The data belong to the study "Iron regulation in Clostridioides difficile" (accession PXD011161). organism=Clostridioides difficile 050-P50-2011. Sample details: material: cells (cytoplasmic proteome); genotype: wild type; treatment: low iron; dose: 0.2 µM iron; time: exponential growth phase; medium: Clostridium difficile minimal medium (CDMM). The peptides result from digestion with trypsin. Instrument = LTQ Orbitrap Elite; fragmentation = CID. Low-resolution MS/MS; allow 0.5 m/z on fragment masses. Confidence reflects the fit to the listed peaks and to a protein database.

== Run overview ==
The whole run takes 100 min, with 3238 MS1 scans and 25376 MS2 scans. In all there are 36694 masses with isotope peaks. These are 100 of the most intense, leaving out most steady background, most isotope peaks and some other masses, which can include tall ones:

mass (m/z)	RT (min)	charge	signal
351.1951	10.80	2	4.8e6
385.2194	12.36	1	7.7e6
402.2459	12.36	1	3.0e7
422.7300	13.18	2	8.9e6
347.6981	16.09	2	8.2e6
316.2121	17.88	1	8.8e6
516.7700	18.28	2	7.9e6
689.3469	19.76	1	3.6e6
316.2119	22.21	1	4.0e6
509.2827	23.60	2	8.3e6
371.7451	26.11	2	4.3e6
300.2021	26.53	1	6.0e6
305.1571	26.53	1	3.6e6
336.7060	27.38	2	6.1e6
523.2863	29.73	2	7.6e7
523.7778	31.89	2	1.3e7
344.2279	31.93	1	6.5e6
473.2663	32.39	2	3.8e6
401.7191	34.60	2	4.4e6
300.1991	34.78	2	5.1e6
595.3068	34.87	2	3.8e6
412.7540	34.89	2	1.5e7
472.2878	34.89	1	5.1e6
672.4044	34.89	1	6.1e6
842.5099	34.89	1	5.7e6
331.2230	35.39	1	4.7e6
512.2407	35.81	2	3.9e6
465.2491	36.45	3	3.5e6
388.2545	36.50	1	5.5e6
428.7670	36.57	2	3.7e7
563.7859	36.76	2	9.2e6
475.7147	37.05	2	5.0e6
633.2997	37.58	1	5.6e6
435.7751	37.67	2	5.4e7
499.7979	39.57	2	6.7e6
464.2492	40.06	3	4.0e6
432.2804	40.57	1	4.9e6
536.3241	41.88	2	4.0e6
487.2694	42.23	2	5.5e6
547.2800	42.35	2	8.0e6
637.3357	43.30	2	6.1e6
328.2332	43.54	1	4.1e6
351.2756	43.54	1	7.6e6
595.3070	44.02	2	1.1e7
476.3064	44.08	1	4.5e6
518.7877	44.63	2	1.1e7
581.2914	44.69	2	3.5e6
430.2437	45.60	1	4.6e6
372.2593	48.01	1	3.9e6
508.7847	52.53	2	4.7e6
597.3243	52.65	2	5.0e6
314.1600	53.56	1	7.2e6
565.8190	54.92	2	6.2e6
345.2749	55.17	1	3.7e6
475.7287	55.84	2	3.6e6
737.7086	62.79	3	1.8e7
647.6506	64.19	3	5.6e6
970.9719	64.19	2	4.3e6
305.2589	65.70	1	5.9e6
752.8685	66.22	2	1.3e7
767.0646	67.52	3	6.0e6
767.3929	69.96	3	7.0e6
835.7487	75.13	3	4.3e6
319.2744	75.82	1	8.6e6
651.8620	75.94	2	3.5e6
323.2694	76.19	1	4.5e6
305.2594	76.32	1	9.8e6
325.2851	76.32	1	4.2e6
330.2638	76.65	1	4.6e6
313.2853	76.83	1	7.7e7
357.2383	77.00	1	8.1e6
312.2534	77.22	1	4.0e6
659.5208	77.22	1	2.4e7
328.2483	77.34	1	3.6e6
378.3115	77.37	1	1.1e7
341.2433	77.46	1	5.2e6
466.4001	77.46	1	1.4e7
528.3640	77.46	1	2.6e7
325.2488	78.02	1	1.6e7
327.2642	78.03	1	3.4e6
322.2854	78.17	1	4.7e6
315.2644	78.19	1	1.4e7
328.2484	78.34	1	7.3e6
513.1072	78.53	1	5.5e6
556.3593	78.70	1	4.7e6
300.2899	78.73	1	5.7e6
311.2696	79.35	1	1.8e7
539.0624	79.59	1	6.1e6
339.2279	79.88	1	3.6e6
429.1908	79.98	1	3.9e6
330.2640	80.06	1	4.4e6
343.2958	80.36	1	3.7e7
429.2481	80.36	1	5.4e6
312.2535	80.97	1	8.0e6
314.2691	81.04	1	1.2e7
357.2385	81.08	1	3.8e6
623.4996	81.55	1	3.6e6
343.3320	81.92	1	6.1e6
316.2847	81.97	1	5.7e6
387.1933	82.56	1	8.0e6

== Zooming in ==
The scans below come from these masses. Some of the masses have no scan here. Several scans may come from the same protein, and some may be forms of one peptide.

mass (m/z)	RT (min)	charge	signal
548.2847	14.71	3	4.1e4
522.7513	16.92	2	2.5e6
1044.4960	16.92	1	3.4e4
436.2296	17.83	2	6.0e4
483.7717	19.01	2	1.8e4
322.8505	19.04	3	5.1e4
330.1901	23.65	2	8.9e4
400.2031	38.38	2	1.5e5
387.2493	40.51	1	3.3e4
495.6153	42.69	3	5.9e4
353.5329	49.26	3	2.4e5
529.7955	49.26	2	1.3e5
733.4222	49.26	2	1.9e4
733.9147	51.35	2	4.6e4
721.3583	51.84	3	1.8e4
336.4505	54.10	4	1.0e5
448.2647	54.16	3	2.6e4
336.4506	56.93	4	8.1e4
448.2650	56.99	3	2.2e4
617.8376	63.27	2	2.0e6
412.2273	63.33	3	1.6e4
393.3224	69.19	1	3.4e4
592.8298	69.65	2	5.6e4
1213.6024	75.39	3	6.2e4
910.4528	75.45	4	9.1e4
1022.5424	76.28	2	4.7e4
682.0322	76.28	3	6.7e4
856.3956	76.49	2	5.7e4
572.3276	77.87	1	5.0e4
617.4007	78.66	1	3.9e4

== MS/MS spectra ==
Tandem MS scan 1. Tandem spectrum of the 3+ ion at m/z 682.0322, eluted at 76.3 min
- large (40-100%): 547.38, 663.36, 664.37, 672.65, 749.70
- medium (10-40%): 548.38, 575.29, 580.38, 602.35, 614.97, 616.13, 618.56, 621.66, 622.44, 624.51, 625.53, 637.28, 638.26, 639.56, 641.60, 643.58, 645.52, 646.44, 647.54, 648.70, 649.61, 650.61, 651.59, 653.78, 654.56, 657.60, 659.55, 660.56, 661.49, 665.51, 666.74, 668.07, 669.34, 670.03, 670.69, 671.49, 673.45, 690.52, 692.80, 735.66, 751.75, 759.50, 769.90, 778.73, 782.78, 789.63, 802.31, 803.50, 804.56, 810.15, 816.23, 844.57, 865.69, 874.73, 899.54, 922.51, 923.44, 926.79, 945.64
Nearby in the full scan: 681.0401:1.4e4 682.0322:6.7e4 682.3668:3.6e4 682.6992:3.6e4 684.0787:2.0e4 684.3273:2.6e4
Ion assignments: [(547.38, "y5"), (660.56, "y6"), (759.50, "y7"), (614.97, "y11(2+)"), (735.66, "y13(2+)"), (575.29, "b6"), (643.58, "b12(2+)"), (749.70, "b14(2+)"), (548.38, "y5 iso1")]
Proposed peptide: DSTDGVQIQELVVLGELTK
Certainty: 0.90

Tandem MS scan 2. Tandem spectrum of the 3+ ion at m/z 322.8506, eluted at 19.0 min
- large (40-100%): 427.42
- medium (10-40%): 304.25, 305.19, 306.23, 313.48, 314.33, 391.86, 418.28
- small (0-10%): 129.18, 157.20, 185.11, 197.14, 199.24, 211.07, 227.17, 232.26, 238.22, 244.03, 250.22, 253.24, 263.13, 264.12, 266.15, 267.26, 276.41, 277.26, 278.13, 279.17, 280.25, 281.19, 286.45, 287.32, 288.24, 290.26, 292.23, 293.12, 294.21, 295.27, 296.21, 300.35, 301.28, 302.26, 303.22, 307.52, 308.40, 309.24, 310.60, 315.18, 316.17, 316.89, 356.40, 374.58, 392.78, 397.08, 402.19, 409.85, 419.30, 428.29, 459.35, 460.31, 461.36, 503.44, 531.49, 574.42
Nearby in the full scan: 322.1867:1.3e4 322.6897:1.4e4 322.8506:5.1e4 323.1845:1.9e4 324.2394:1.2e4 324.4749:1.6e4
Ion assignments: [(574.42, "y6"), (391.86, "y8(2+)"), (427.42, "y9(2+)"), (185.11, "b2"), (418.28, "y9-18(2+)")]
Proposed peptide: IAAHAGDIAK
Certainty: 0.90

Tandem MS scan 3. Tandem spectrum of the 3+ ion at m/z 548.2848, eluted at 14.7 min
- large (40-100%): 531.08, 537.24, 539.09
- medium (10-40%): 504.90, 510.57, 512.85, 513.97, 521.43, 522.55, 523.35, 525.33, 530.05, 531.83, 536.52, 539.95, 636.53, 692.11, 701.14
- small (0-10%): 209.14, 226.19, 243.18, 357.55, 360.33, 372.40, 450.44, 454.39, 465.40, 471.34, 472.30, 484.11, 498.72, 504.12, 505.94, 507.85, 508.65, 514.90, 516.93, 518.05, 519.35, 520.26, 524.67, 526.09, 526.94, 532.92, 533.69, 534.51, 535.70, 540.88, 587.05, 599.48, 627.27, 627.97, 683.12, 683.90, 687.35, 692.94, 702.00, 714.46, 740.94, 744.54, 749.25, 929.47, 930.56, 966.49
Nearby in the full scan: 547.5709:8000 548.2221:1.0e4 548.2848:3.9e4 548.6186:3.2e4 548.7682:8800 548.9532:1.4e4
Ion assignments: [(360.33, "y3"), (687.35, "y6"), (744.54, "y7"), (929.47, "y9"), (465.40, "y9(2+)"), (522.55, "y10(2+)"), (587.05, "y11(2+)"), (636.53, "y12(2+)"), (701.14, "y13(2+)"), (510.57, "y14(3+)"), (599.48, "b5"), (714.46, "b6"), (450.44, "b8(2+)"), (692.11, "b13(2+)"), (513.97, "y10-18(2+)"), (930.56, "y9 iso1")]
Proposed peptide: NKEVKN[Deamidated]GQGPTEVNK
Certainty: 0.98

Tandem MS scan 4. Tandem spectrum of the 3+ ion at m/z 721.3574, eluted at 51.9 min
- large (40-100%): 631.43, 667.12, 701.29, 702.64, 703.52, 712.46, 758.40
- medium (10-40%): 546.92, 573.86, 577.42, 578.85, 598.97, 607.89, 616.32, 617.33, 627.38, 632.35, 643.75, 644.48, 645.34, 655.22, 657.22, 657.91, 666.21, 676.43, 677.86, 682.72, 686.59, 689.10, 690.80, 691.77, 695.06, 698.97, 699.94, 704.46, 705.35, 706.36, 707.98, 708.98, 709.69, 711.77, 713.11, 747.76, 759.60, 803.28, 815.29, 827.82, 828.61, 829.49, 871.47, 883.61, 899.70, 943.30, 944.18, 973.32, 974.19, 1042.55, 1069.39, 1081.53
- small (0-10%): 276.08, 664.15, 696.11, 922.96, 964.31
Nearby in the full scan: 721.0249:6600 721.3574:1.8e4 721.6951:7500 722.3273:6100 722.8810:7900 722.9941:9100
Ion assignments: [(276.08, "y2"), (644.48, "y6"), (701.29, "y7"), (758.40, "y8"), (829.49, "y9"), (631.43, "b14(2+)"), (667.12, "b15(2+)"), (702.64, "b16(2+)")]
Proposed peptide: FGVSASAPVM[Oxidation]VAGAAAGGPAAEEK via the M+1 peak
Certainty: 0.90

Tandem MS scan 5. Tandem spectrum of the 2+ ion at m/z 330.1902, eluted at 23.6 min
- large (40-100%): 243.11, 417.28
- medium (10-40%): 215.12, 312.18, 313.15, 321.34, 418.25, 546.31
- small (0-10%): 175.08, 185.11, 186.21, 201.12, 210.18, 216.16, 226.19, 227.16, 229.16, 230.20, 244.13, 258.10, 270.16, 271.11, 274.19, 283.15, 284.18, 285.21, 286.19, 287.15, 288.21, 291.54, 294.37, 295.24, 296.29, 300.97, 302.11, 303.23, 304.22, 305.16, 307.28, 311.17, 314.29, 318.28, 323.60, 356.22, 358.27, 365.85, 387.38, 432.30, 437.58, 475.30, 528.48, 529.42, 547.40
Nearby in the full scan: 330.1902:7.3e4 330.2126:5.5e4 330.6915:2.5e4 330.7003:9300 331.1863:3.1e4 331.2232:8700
Ion assignments: no ion series assigned
Proposed peptide: none found

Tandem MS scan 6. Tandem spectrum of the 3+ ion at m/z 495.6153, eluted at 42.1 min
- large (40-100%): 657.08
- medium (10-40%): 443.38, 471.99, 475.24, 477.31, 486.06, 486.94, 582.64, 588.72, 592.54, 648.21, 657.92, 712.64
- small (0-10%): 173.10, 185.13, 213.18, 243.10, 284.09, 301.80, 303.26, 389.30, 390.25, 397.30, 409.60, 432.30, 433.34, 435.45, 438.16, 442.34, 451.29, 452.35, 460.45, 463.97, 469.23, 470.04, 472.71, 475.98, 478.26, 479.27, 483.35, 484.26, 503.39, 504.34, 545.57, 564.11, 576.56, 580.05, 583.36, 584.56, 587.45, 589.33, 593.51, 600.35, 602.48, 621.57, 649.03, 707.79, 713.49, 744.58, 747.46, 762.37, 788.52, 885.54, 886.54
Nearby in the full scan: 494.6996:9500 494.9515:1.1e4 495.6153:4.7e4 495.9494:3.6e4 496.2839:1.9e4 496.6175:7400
Ion assignments: [(303.26, "y3"), (390.25, "y4"), (503.39, "y5"), (602.48, "y6"), (788.52, "y8"), (885.54, "y9"), (443.38, "y9(2+)"), (592.54, "y12(2+)"), (657.08, "y13(2+)"), (471.99, "y14(3+)"), (173.10, "b2"), (600.35, "b6"), (442.34, "b9(2+)"), (284.09, "b3-18"), (469.23, "b5-18"), (648.21, "y13-18(2+) or y13-17(2+)"), (470.04, "b5-18 iso1"), (504.34, "y5 iso1")]
Proposed peptide: ATEGKIPGEVISGVK
Certainty: 0.99

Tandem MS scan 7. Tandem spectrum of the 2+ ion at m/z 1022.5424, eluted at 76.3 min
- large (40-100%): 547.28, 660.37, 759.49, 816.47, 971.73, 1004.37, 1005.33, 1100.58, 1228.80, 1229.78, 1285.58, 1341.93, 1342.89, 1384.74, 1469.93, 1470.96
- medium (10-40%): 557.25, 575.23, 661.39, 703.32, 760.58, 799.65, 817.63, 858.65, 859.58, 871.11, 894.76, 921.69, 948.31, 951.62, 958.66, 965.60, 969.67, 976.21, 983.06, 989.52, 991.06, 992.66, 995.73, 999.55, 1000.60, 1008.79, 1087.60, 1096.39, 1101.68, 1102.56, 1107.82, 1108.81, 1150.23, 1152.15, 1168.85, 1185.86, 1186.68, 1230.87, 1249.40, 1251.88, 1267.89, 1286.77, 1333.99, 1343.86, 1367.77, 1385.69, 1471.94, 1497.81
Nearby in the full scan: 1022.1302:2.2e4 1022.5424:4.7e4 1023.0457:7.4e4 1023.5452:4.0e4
Same neutral mass as scan 1, in a different charge state and at about the same time. Recurring here: that scan's b6, y5, y6 and y7.
Ion assignments: [(547.28, "y5"), (660.37, "y6"), (759.49, "y7"), (858.65, "y8"), (971.73, "y9"), (1100.58, "y10"), (1228.80, "y11"), (1341.93, "y12"), (1469.93, "y13"), (871.11, "y16(2+)"), (921.69, "y17(2+)"), (575.23, "b6"), (703.32, "b7"), (816.47, "b8"), (1186.68, "b11"), (1285.58, "b12"), (1384.74, "b13"), (1497.81, "b14"), (557.25, "b6-18"), (1367.77, "b13-17"), (661.39, "y6 iso1"), (760.58, "y7 iso1"), (817.63, "b8 iso1"), (859.58, "y8 iso1"), (1101.68, "y10 iso1"), (1229.78, "y11 iso1"), (1286.77, "b12 iso1"), (1342.89, "y12 iso1"), (1385.69, "b13 iso1"), (1470.96, "y13 iso1")]
Proposed peptide: DSTDGVQIQELVVLGELTK
Certainty: 0.99

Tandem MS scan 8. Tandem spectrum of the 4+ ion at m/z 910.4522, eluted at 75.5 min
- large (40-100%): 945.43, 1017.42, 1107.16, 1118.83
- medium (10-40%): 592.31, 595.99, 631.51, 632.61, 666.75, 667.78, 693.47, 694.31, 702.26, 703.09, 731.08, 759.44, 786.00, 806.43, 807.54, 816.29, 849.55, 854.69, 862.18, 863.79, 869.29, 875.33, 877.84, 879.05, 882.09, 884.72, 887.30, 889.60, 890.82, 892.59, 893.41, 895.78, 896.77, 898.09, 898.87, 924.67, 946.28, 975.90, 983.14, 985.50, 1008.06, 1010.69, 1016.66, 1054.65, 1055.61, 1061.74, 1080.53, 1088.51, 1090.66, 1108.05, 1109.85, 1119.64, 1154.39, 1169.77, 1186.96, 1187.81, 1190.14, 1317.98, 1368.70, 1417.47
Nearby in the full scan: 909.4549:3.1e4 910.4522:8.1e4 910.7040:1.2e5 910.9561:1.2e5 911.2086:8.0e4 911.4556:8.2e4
Ion assignments: [(592.31, "y6"), (693.47, "y7"), (806.43, "y8"), (1061.74, "y20(2+)"), (1118.83, "y22(2+)"), (1154.39, "y23(2+)"), (816.29, "b9"), (879.05, "b21(2+)"), (1008.06, "b23(2+)"), (1186.96, "b26(2+)"), (1417.47, "b30(2+)"), (945.43, "b10-18"), (694.31, "y7 iso1"), (807.54, "y8 iso1"), (946.28, "b10-18 iso1")]
Proposed peptide: FGVSASAPVM[Oxidation]VAGAAAGGPAAEEKTEFDVVLTDVGSSK
Certainty: 0.90

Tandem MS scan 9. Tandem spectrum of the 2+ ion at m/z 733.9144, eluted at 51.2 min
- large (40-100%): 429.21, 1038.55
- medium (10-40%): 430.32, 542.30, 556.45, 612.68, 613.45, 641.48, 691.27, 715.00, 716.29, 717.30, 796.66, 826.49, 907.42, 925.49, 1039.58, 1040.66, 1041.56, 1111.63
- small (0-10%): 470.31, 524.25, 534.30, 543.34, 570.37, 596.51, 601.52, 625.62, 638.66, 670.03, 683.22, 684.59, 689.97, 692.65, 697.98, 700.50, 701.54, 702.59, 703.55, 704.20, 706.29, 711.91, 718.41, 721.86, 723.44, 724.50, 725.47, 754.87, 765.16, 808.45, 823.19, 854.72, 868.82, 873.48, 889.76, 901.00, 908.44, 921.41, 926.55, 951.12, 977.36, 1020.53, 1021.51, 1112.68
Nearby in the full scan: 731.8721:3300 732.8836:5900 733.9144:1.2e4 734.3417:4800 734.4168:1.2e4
Ion assignments: [(429.21, "y4"), (641.48, "y6"), (1111.63, "y11"), (556.45, "y11(2+)"), (826.49, "b8"), (1038.55, "b10"), (723.44, "y7-17"), (808.45, "b8-18"), (907.42, "b9-18"), (1020.53, "b10-18"), (1021.51, "b10-17"), (542.30, "y5 or b5"), (925.49, "b9 or y9"), (430.32, "y4 iso1"), (1039.58, "b10 iso1"), (1112.68, "y11 iso1")]
Proposed peptide: ELIAN[Deamidated]GQVVIPANK
Certainty: 0.40
Lower-ranked matches: ELIANGQ[Deamidated]VVIPANK - 0.30
The fragments leave the site open.

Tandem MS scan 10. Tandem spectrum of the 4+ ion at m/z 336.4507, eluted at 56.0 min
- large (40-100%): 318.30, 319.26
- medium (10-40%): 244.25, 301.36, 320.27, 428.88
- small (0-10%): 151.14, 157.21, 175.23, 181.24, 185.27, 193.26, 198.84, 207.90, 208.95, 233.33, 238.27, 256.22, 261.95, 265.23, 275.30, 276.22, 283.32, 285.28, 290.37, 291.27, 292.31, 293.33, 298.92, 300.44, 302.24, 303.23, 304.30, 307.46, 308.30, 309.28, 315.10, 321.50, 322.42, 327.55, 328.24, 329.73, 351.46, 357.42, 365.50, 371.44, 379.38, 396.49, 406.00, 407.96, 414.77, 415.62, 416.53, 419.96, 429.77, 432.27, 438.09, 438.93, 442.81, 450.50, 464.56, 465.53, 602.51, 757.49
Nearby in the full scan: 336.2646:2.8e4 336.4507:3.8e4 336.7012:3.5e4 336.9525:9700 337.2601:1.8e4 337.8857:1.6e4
Ion assignments: [(175.23, "y1"), (303.23, "y2"), (244.25, "y4(2+)"), (602.51, "y5"), (301.36, "y5(2+)"), (351.46, "y6(2+)"), (407.96, "y7(2+)"), (265.23, "b4(2+)"), (428.88, "b7(2+)"), (157.21, "y1-18")]
Proposed peptide: RKEDLVDALKR
Certainty: 0.99

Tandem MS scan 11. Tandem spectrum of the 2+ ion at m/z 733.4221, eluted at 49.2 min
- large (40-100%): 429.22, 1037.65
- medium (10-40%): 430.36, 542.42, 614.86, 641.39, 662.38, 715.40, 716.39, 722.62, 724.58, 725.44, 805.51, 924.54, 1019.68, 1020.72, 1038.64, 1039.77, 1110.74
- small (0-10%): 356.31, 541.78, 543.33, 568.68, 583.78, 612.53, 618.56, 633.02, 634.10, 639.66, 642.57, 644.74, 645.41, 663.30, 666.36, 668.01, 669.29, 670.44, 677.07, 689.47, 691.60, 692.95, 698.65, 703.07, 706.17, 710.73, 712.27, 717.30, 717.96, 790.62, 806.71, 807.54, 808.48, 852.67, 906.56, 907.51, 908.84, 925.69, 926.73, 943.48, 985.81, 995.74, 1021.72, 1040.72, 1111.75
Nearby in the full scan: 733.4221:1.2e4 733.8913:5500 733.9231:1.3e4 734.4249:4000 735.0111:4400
Ion assignments: [(429.22, "y4"), (542.42, "y5"), (641.39, "y6"), (1110.74, "y11"), (612.53, "y12(2+)"), (356.31, "b3"), (924.54, "b9"), (1037.65, "b10"), (807.54, "b8-18"), (808.48, "b8-17"), (906.56, "b9-18"), (907.51, "b9-17"), (1019.68, "b10-18"), (1020.72, "b10-17"), (724.58, "p-18(2+)"), (430.36, "y4 iso1"), (543.33, "y5 iso1"), (642.57, "y6 iso1"), (1038.64, "b10 iso1"), (1111.75, "y11 iso1")]
Proposed peptide: ELIANGQVVIPANK
Certainty: 0.99

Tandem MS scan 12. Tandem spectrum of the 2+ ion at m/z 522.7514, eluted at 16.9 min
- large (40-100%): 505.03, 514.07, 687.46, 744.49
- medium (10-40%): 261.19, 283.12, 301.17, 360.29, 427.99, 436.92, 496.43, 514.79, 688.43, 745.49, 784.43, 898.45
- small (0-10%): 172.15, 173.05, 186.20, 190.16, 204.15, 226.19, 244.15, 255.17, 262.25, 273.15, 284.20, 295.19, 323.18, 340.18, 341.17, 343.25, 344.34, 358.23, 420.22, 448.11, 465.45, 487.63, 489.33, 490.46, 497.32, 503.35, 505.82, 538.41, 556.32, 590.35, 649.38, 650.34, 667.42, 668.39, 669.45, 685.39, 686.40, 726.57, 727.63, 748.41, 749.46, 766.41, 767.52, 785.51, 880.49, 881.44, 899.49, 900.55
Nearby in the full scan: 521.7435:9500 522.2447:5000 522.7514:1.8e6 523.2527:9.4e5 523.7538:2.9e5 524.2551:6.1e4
Relative to scan 3, this peptide measures about 598.34 Da lighter. Shared peaks include scan 3's y3, y6, y7 and y9(2+).
Ion assignments: [(261.19, "y2"), (360.29, "y3"), (489.33, "y4"), (590.35, "y5"), (687.46, "y6"), (344.34, "y6(2+)"), (744.49, "y7"), (436.92, "y8(2+)"), (465.45, "y9(2+)"), (301.17, "b3"), (358.23, "b4"), (556.32, "b6"), (685.39, "b7"), (784.43, "b8"), (898.45, "b9"), (244.15, "y2-17"), (343.25, "y3-17"), (427.99, "y8-18(2+)"), (283.12, "b3-18"), (340.18, "b4-18"), (341.17, "b4-17"), (667.42, "b7-18"), (766.41, "b8-18"), (880.49, "b9-18"), (881.44, "b9-17"), (273.15, "a3"), (514.07, "p-18(2+)"), (490.46, "y4 iso1"), (686.40, "b7 iso1"), (688.43, "y6 iso1"), (745.49, "y7 iso1"), (785.51, "b8 iso1")]
Proposed peptide: N[Deamidated]GQGPTEVNK
Certainty: 0.98

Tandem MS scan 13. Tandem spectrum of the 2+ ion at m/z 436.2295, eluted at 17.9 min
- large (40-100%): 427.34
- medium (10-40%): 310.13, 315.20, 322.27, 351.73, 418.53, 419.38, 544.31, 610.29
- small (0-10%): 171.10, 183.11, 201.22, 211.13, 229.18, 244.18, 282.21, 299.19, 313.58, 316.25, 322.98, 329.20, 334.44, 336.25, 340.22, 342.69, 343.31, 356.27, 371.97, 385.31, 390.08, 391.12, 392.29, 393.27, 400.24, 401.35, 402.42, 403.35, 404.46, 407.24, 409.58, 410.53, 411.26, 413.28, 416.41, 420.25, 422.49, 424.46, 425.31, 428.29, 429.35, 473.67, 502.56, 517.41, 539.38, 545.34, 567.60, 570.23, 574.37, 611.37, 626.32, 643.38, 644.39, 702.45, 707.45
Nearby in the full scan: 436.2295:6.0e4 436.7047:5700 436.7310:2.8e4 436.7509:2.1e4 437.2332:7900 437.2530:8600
Ion assignments: [(244.18, "y2"), (315.20, "y3"), (429.35, "y4"), (544.31, "y5"), (643.38, "y6"), (322.27, "y6(2+)"), (411.26, "y4-18"), (211.13, "b2-18"), (310.13, "b3-18"), (425.31, "b4-18"), (610.29, "b6-18"), (427.34, "p-18(2+)"), (545.34, "y5 iso1"), (644.39, "y6 iso1")]
Proposed peptide: EVVDNAPK
Certainty: 0.99

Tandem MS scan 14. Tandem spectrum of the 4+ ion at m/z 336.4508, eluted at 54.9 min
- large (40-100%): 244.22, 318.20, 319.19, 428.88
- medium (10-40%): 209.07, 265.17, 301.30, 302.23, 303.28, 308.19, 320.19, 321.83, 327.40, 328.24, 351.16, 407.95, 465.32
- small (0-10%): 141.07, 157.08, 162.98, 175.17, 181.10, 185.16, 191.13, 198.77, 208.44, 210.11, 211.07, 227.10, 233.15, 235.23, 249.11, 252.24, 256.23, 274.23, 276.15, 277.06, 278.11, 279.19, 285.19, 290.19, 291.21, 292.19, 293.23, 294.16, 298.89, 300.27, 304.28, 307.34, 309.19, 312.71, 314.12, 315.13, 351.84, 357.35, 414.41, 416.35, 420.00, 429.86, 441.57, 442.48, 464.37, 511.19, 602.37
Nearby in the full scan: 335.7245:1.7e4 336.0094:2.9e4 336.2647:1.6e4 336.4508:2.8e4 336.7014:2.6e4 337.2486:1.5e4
The same precursor as scan 10. Shared peaks include scan 10's b4(2+), b7(2+), y1, y2, y4(2+), y5, y6(2+) and y7(2+).
Ion assignments: [(175.17, "y1"), (303.28, "y2"), (416.35, "y3"), (244.22, "y4(2+)"), (602.37, "y5"), (351.16, "y6(2+)"), (407.95, "y7(2+)"), (465.32, "y8(2+)"), (414.41, "b3"), (265.17, "b4(2+)"), (321.83, "b5(2+)"), (428.88, "b7(2+)"), (285.19, "b2 or y2-18")]
Proposed peptide: RKEDLVDALKR
Certainty: 0.99

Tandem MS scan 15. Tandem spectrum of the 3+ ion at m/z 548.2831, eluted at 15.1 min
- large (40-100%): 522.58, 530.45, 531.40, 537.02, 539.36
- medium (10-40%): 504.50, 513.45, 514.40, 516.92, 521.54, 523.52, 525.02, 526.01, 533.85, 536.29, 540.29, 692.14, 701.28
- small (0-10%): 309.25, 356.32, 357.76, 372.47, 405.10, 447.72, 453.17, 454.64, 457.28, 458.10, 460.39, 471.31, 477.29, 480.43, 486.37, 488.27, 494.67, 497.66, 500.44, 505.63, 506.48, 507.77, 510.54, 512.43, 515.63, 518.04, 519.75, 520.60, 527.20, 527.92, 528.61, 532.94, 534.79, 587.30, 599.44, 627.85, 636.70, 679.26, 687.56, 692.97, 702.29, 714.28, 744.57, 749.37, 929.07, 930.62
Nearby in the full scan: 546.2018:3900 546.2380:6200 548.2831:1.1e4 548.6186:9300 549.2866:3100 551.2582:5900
Same precursor as scan 3 and at about the same time. Shared peaks include scan 3's b5, b6, y10(2+), y12(2+) and y13(2+).
Ion assignments: [(522.58, "y10(2+)"), (636.70, "y12(2+)"), (701.28, "y13(2+)"), (599.44, "b5"), (714.28, "b6"), (692.14, "b13(2+) or y13-18(2+)")]
Proposed peptide: NKEVKN[Deamidated]GQGPTEVNK
Certainty: 0.95

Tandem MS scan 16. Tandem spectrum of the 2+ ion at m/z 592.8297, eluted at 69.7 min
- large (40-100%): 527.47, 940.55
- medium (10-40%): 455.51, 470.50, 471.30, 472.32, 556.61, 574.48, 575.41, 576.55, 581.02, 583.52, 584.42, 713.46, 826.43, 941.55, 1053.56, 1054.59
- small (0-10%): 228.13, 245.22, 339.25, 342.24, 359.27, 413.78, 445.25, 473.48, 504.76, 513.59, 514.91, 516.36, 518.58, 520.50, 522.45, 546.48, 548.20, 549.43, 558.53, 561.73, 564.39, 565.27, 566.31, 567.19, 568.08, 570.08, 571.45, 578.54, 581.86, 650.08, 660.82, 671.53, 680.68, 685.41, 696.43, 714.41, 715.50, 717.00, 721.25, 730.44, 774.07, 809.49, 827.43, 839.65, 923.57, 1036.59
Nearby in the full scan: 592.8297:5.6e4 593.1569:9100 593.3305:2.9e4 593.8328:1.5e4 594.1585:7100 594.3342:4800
Ion assignments: [(245.22, "y2"), (359.27, "y3"), (730.44, "y6"), (455.51, "b4"), (713.46, "b6"), (826.43, "b7"), (940.55, "b8"), (1053.56, "b9"), (342.24, "y3-17"), (566.31, "b5-18"), (696.43, "b6-17"), (809.49, "b7-17"), (923.57, "b8-17"), (1036.59, "b9-17"), (685.41, "a6"), (583.52, "p-18(2+)"), (714.41, "b6 iso1"), (827.43, "b7 iso1"), (941.55, "b8 iso1"), (1054.59, "b9 iso1")]
Proposed peptide: ILNNEELNLI
Certainty: 0.95

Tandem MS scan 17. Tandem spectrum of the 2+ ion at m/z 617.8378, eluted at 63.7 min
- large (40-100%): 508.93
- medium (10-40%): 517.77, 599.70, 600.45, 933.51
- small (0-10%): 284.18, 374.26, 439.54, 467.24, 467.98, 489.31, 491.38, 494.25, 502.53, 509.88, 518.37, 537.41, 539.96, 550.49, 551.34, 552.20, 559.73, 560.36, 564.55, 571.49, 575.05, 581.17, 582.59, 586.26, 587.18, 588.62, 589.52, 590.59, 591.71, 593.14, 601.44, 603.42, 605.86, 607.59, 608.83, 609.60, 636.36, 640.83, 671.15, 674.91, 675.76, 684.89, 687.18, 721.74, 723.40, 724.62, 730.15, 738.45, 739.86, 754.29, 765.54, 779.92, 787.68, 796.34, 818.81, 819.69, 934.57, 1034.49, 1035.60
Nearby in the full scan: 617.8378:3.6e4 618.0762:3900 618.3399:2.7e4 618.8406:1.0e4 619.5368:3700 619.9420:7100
Ion assignments: [(723.40, "y7"), (933.51, "y9"), (467.24, "y9(2+)"), (1034.49, "y10"), (517.77, "y10(2+)"), (599.70, "b6"), (508.93, "y10-18(2+)"), (284.18, "b3-18"), (581.17, "b6-18"), (608.83, "p-18(2+)"), (934.57, "y9 iso1"), (1035.60, "y10 iso1")]
Proposed peptide: LSTPLSFDIGGK
Certainty: 0.99

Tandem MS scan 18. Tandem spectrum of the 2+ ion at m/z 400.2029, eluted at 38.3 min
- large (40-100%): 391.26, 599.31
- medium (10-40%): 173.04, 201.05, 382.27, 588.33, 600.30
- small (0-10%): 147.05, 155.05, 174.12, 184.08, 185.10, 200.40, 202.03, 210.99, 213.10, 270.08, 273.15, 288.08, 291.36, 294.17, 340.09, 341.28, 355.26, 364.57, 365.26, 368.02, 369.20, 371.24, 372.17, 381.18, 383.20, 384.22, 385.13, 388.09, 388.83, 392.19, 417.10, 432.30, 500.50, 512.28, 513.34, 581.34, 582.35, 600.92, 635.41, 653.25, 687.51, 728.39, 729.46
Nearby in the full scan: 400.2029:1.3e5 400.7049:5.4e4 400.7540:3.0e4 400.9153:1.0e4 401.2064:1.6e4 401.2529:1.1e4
Ion assignments: [(294.17, "y2"), (365.26, "y3"), (512.28, "y4"), (599.31, "y5"), (728.39, "y6"), (201.05, "b2"), (288.08, "b3"), (581.34, "y5-18"), (173.04, "a2"), (391.26, "p-18(2+)"), (513.34, "y4 iso1"), (600.30, "y5 iso1"), (729.46, "y6 iso1")]
Proposed peptide: AESFAFK
Certainty: 0.99

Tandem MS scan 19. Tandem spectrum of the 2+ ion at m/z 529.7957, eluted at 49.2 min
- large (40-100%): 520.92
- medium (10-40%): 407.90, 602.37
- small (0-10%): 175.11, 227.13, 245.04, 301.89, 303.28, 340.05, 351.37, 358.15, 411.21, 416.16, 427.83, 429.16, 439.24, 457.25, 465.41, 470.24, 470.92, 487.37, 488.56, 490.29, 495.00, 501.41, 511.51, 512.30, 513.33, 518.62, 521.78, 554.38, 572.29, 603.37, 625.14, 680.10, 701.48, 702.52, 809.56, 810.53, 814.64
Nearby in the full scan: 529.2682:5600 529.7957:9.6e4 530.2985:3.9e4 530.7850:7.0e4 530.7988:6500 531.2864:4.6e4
Against scan 10, the neutral mass is about 284.20 Da lighter. The peaks in common include scan 10's y2, y5 and y7(2+).
Ion assignments: [(303.28, "y2"), (416.16, "y3"), (487.37, "y4"), (602.37, "y5"), (701.48, "y6"), (407.90, "y7(2+)"), (465.41, "y8(2+)"), (245.04, "b2"), (358.15, "b3"), (439.24, "b4-18"), (520.92, "p-18(2+)"), (488.56, "y4 iso1"), (603.37, "y5 iso1"), (702.52, "y6 iso1")]
Proposed peptide: EDLVDALKR
Certainty: 0.99

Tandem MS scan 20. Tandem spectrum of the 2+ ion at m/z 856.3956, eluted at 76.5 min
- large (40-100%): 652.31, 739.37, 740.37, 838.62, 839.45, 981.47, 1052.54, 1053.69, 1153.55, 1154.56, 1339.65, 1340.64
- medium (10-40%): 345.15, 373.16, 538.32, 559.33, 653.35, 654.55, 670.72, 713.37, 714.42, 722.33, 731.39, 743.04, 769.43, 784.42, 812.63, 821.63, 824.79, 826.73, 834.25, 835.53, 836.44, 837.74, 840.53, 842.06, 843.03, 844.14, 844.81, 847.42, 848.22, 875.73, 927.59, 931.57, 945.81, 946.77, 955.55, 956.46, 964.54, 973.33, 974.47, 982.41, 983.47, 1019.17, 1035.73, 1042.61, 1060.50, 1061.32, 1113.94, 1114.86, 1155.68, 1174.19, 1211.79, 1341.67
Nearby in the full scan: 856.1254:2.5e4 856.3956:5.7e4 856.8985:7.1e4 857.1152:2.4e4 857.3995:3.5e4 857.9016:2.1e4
Ion assignments: [(538.32, "y4"), (652.31, "y5"), (739.37, "y6"), (981.47, "y8"), (1052.54, "y9"), (1153.55, "y10"), (1339.65, "y11"), (373.16, "b2"), (559.33, "b3"), (731.39, "b5"), (973.33, "b7"), (1060.50, "b8"), (722.33, "y6-17"), (713.37, "b5-18"), (955.55, "b7-18"), (345.15, "a2"), (847.42, "p-18(2+)"), (653.35, "y5 iso1"), (974.47, "b7 iso1"), (982.41, "y8 iso1"), (1154.56, "y10 iso1"), (1340.64, "y11 iso1")]
Proposed peptide: WWWTAELSNSFER
Certainty: 0.99

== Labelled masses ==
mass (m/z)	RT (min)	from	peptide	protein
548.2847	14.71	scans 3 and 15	NKEVKN[Deamidated]GQGPTEVNK	PTS system mannose-specific EIID component (A0A031WBE3)
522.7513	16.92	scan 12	N[Deamidated]GQGPTEVNK	PTS system mannose-specific EIID component (A0A031WBE3)
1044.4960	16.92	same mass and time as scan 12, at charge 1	N[Deamidated]GQGPTEVNK	PTS system mannose-specific EIID component (A0A031WBE3)
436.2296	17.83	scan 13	EVVDNAPK	rplL
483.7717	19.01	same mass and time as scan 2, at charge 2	IAAHAGDIAK	thiC
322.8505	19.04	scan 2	IAAHAGDIAK	thiC
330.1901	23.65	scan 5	unlabelled	-
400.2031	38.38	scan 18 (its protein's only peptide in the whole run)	AESFAFK	rsxE (rests on one peptide)
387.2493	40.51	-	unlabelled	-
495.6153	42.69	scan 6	ATEGKIPGEVISGVK	PTS system mannose-specific EIID component (A0A031WBE3)
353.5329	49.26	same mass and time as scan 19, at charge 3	EDLVDALKR	PTS system mannose-specific EIID component (A0A031WBE3)
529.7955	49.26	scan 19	EDLVDALKR	PTS system mannose-specific EIID component (A0A031WBE3)
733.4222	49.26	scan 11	ELIANGQVVIPANK	thiC
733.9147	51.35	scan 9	ELIAN[Deamidated]GQVVIPANK (only a guess)	thiC, if the peptide is right
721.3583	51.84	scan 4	FGVSASAPVM[Oxidation]VAGAAAGGPAAEEK via the M+1 peak	rplL
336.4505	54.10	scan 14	RKEDLVDALKR	PTS system mannose-specific EIID component (A0A031WBE3)
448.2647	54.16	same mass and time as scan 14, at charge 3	RKEDLVDALKR	PTS system mannose-specific EIID component (A0A031WBE3)
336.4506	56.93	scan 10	RKEDLVDALKR	PTS system mannose-specific EIID component (A0A031WBE3)
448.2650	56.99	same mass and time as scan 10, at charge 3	RKEDLVDALKR	PTS system mannose-specific EIID component (A0A031WBE3)
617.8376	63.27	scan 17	LSTPLSFDIGGK	PTS system mannose-specific EIID component (A0A031WBE3)
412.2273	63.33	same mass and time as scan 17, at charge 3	LSTPLSFDIGGK	PTS system mannose-specific EIID component (A0A031WBE3)
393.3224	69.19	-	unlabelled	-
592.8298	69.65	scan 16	ILNNEELNLI	thiC
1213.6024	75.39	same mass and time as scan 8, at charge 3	FGVSASAPVM[Oxidation]VAGAAAGGPAAEEKTEFDVVLTDVGSSK	rplL
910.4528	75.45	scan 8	FGVSASAPVM[Oxidation]VAGAAAGGPAAEEKTEFDVVLTDVGSSK	rplL
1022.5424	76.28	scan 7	DSTDGVQIQELVVLGELTK	thiC
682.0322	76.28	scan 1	DSTDGVQIQELVVLGELTK	thiC
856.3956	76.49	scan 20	WWWTAELSNSFER	PTS system mannose-specific EIID component (A0A031WBE3)
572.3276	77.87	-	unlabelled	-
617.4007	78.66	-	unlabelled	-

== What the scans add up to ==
- Scans 1, 2, 7, 11 and 16: 4 peptides of Phosphomethylpyrimidine synthase (thiC, Q186R0). These scans cover residues 35-48, 235-253, 351-360 and 424-433 of its 433 residues. Scan 9 may belong here too.
- Scans 3, 6, 10, 12, 14, 15, 17, 19 and 20: 7 peptides of PTS system mannose-specific EIID component (manZ_5, A0A031WBE3). These scans cover residues 6-20, 36-48, 68-78, 105-119 and 221-232 of its 287 residues.
- Scans 4, 8 and 13: 3 peptides of Large ribosomal subunit protein bL12 (rplL, Q18CE7). These scans cover residues 29-66 and 86-93 of its 121 residues.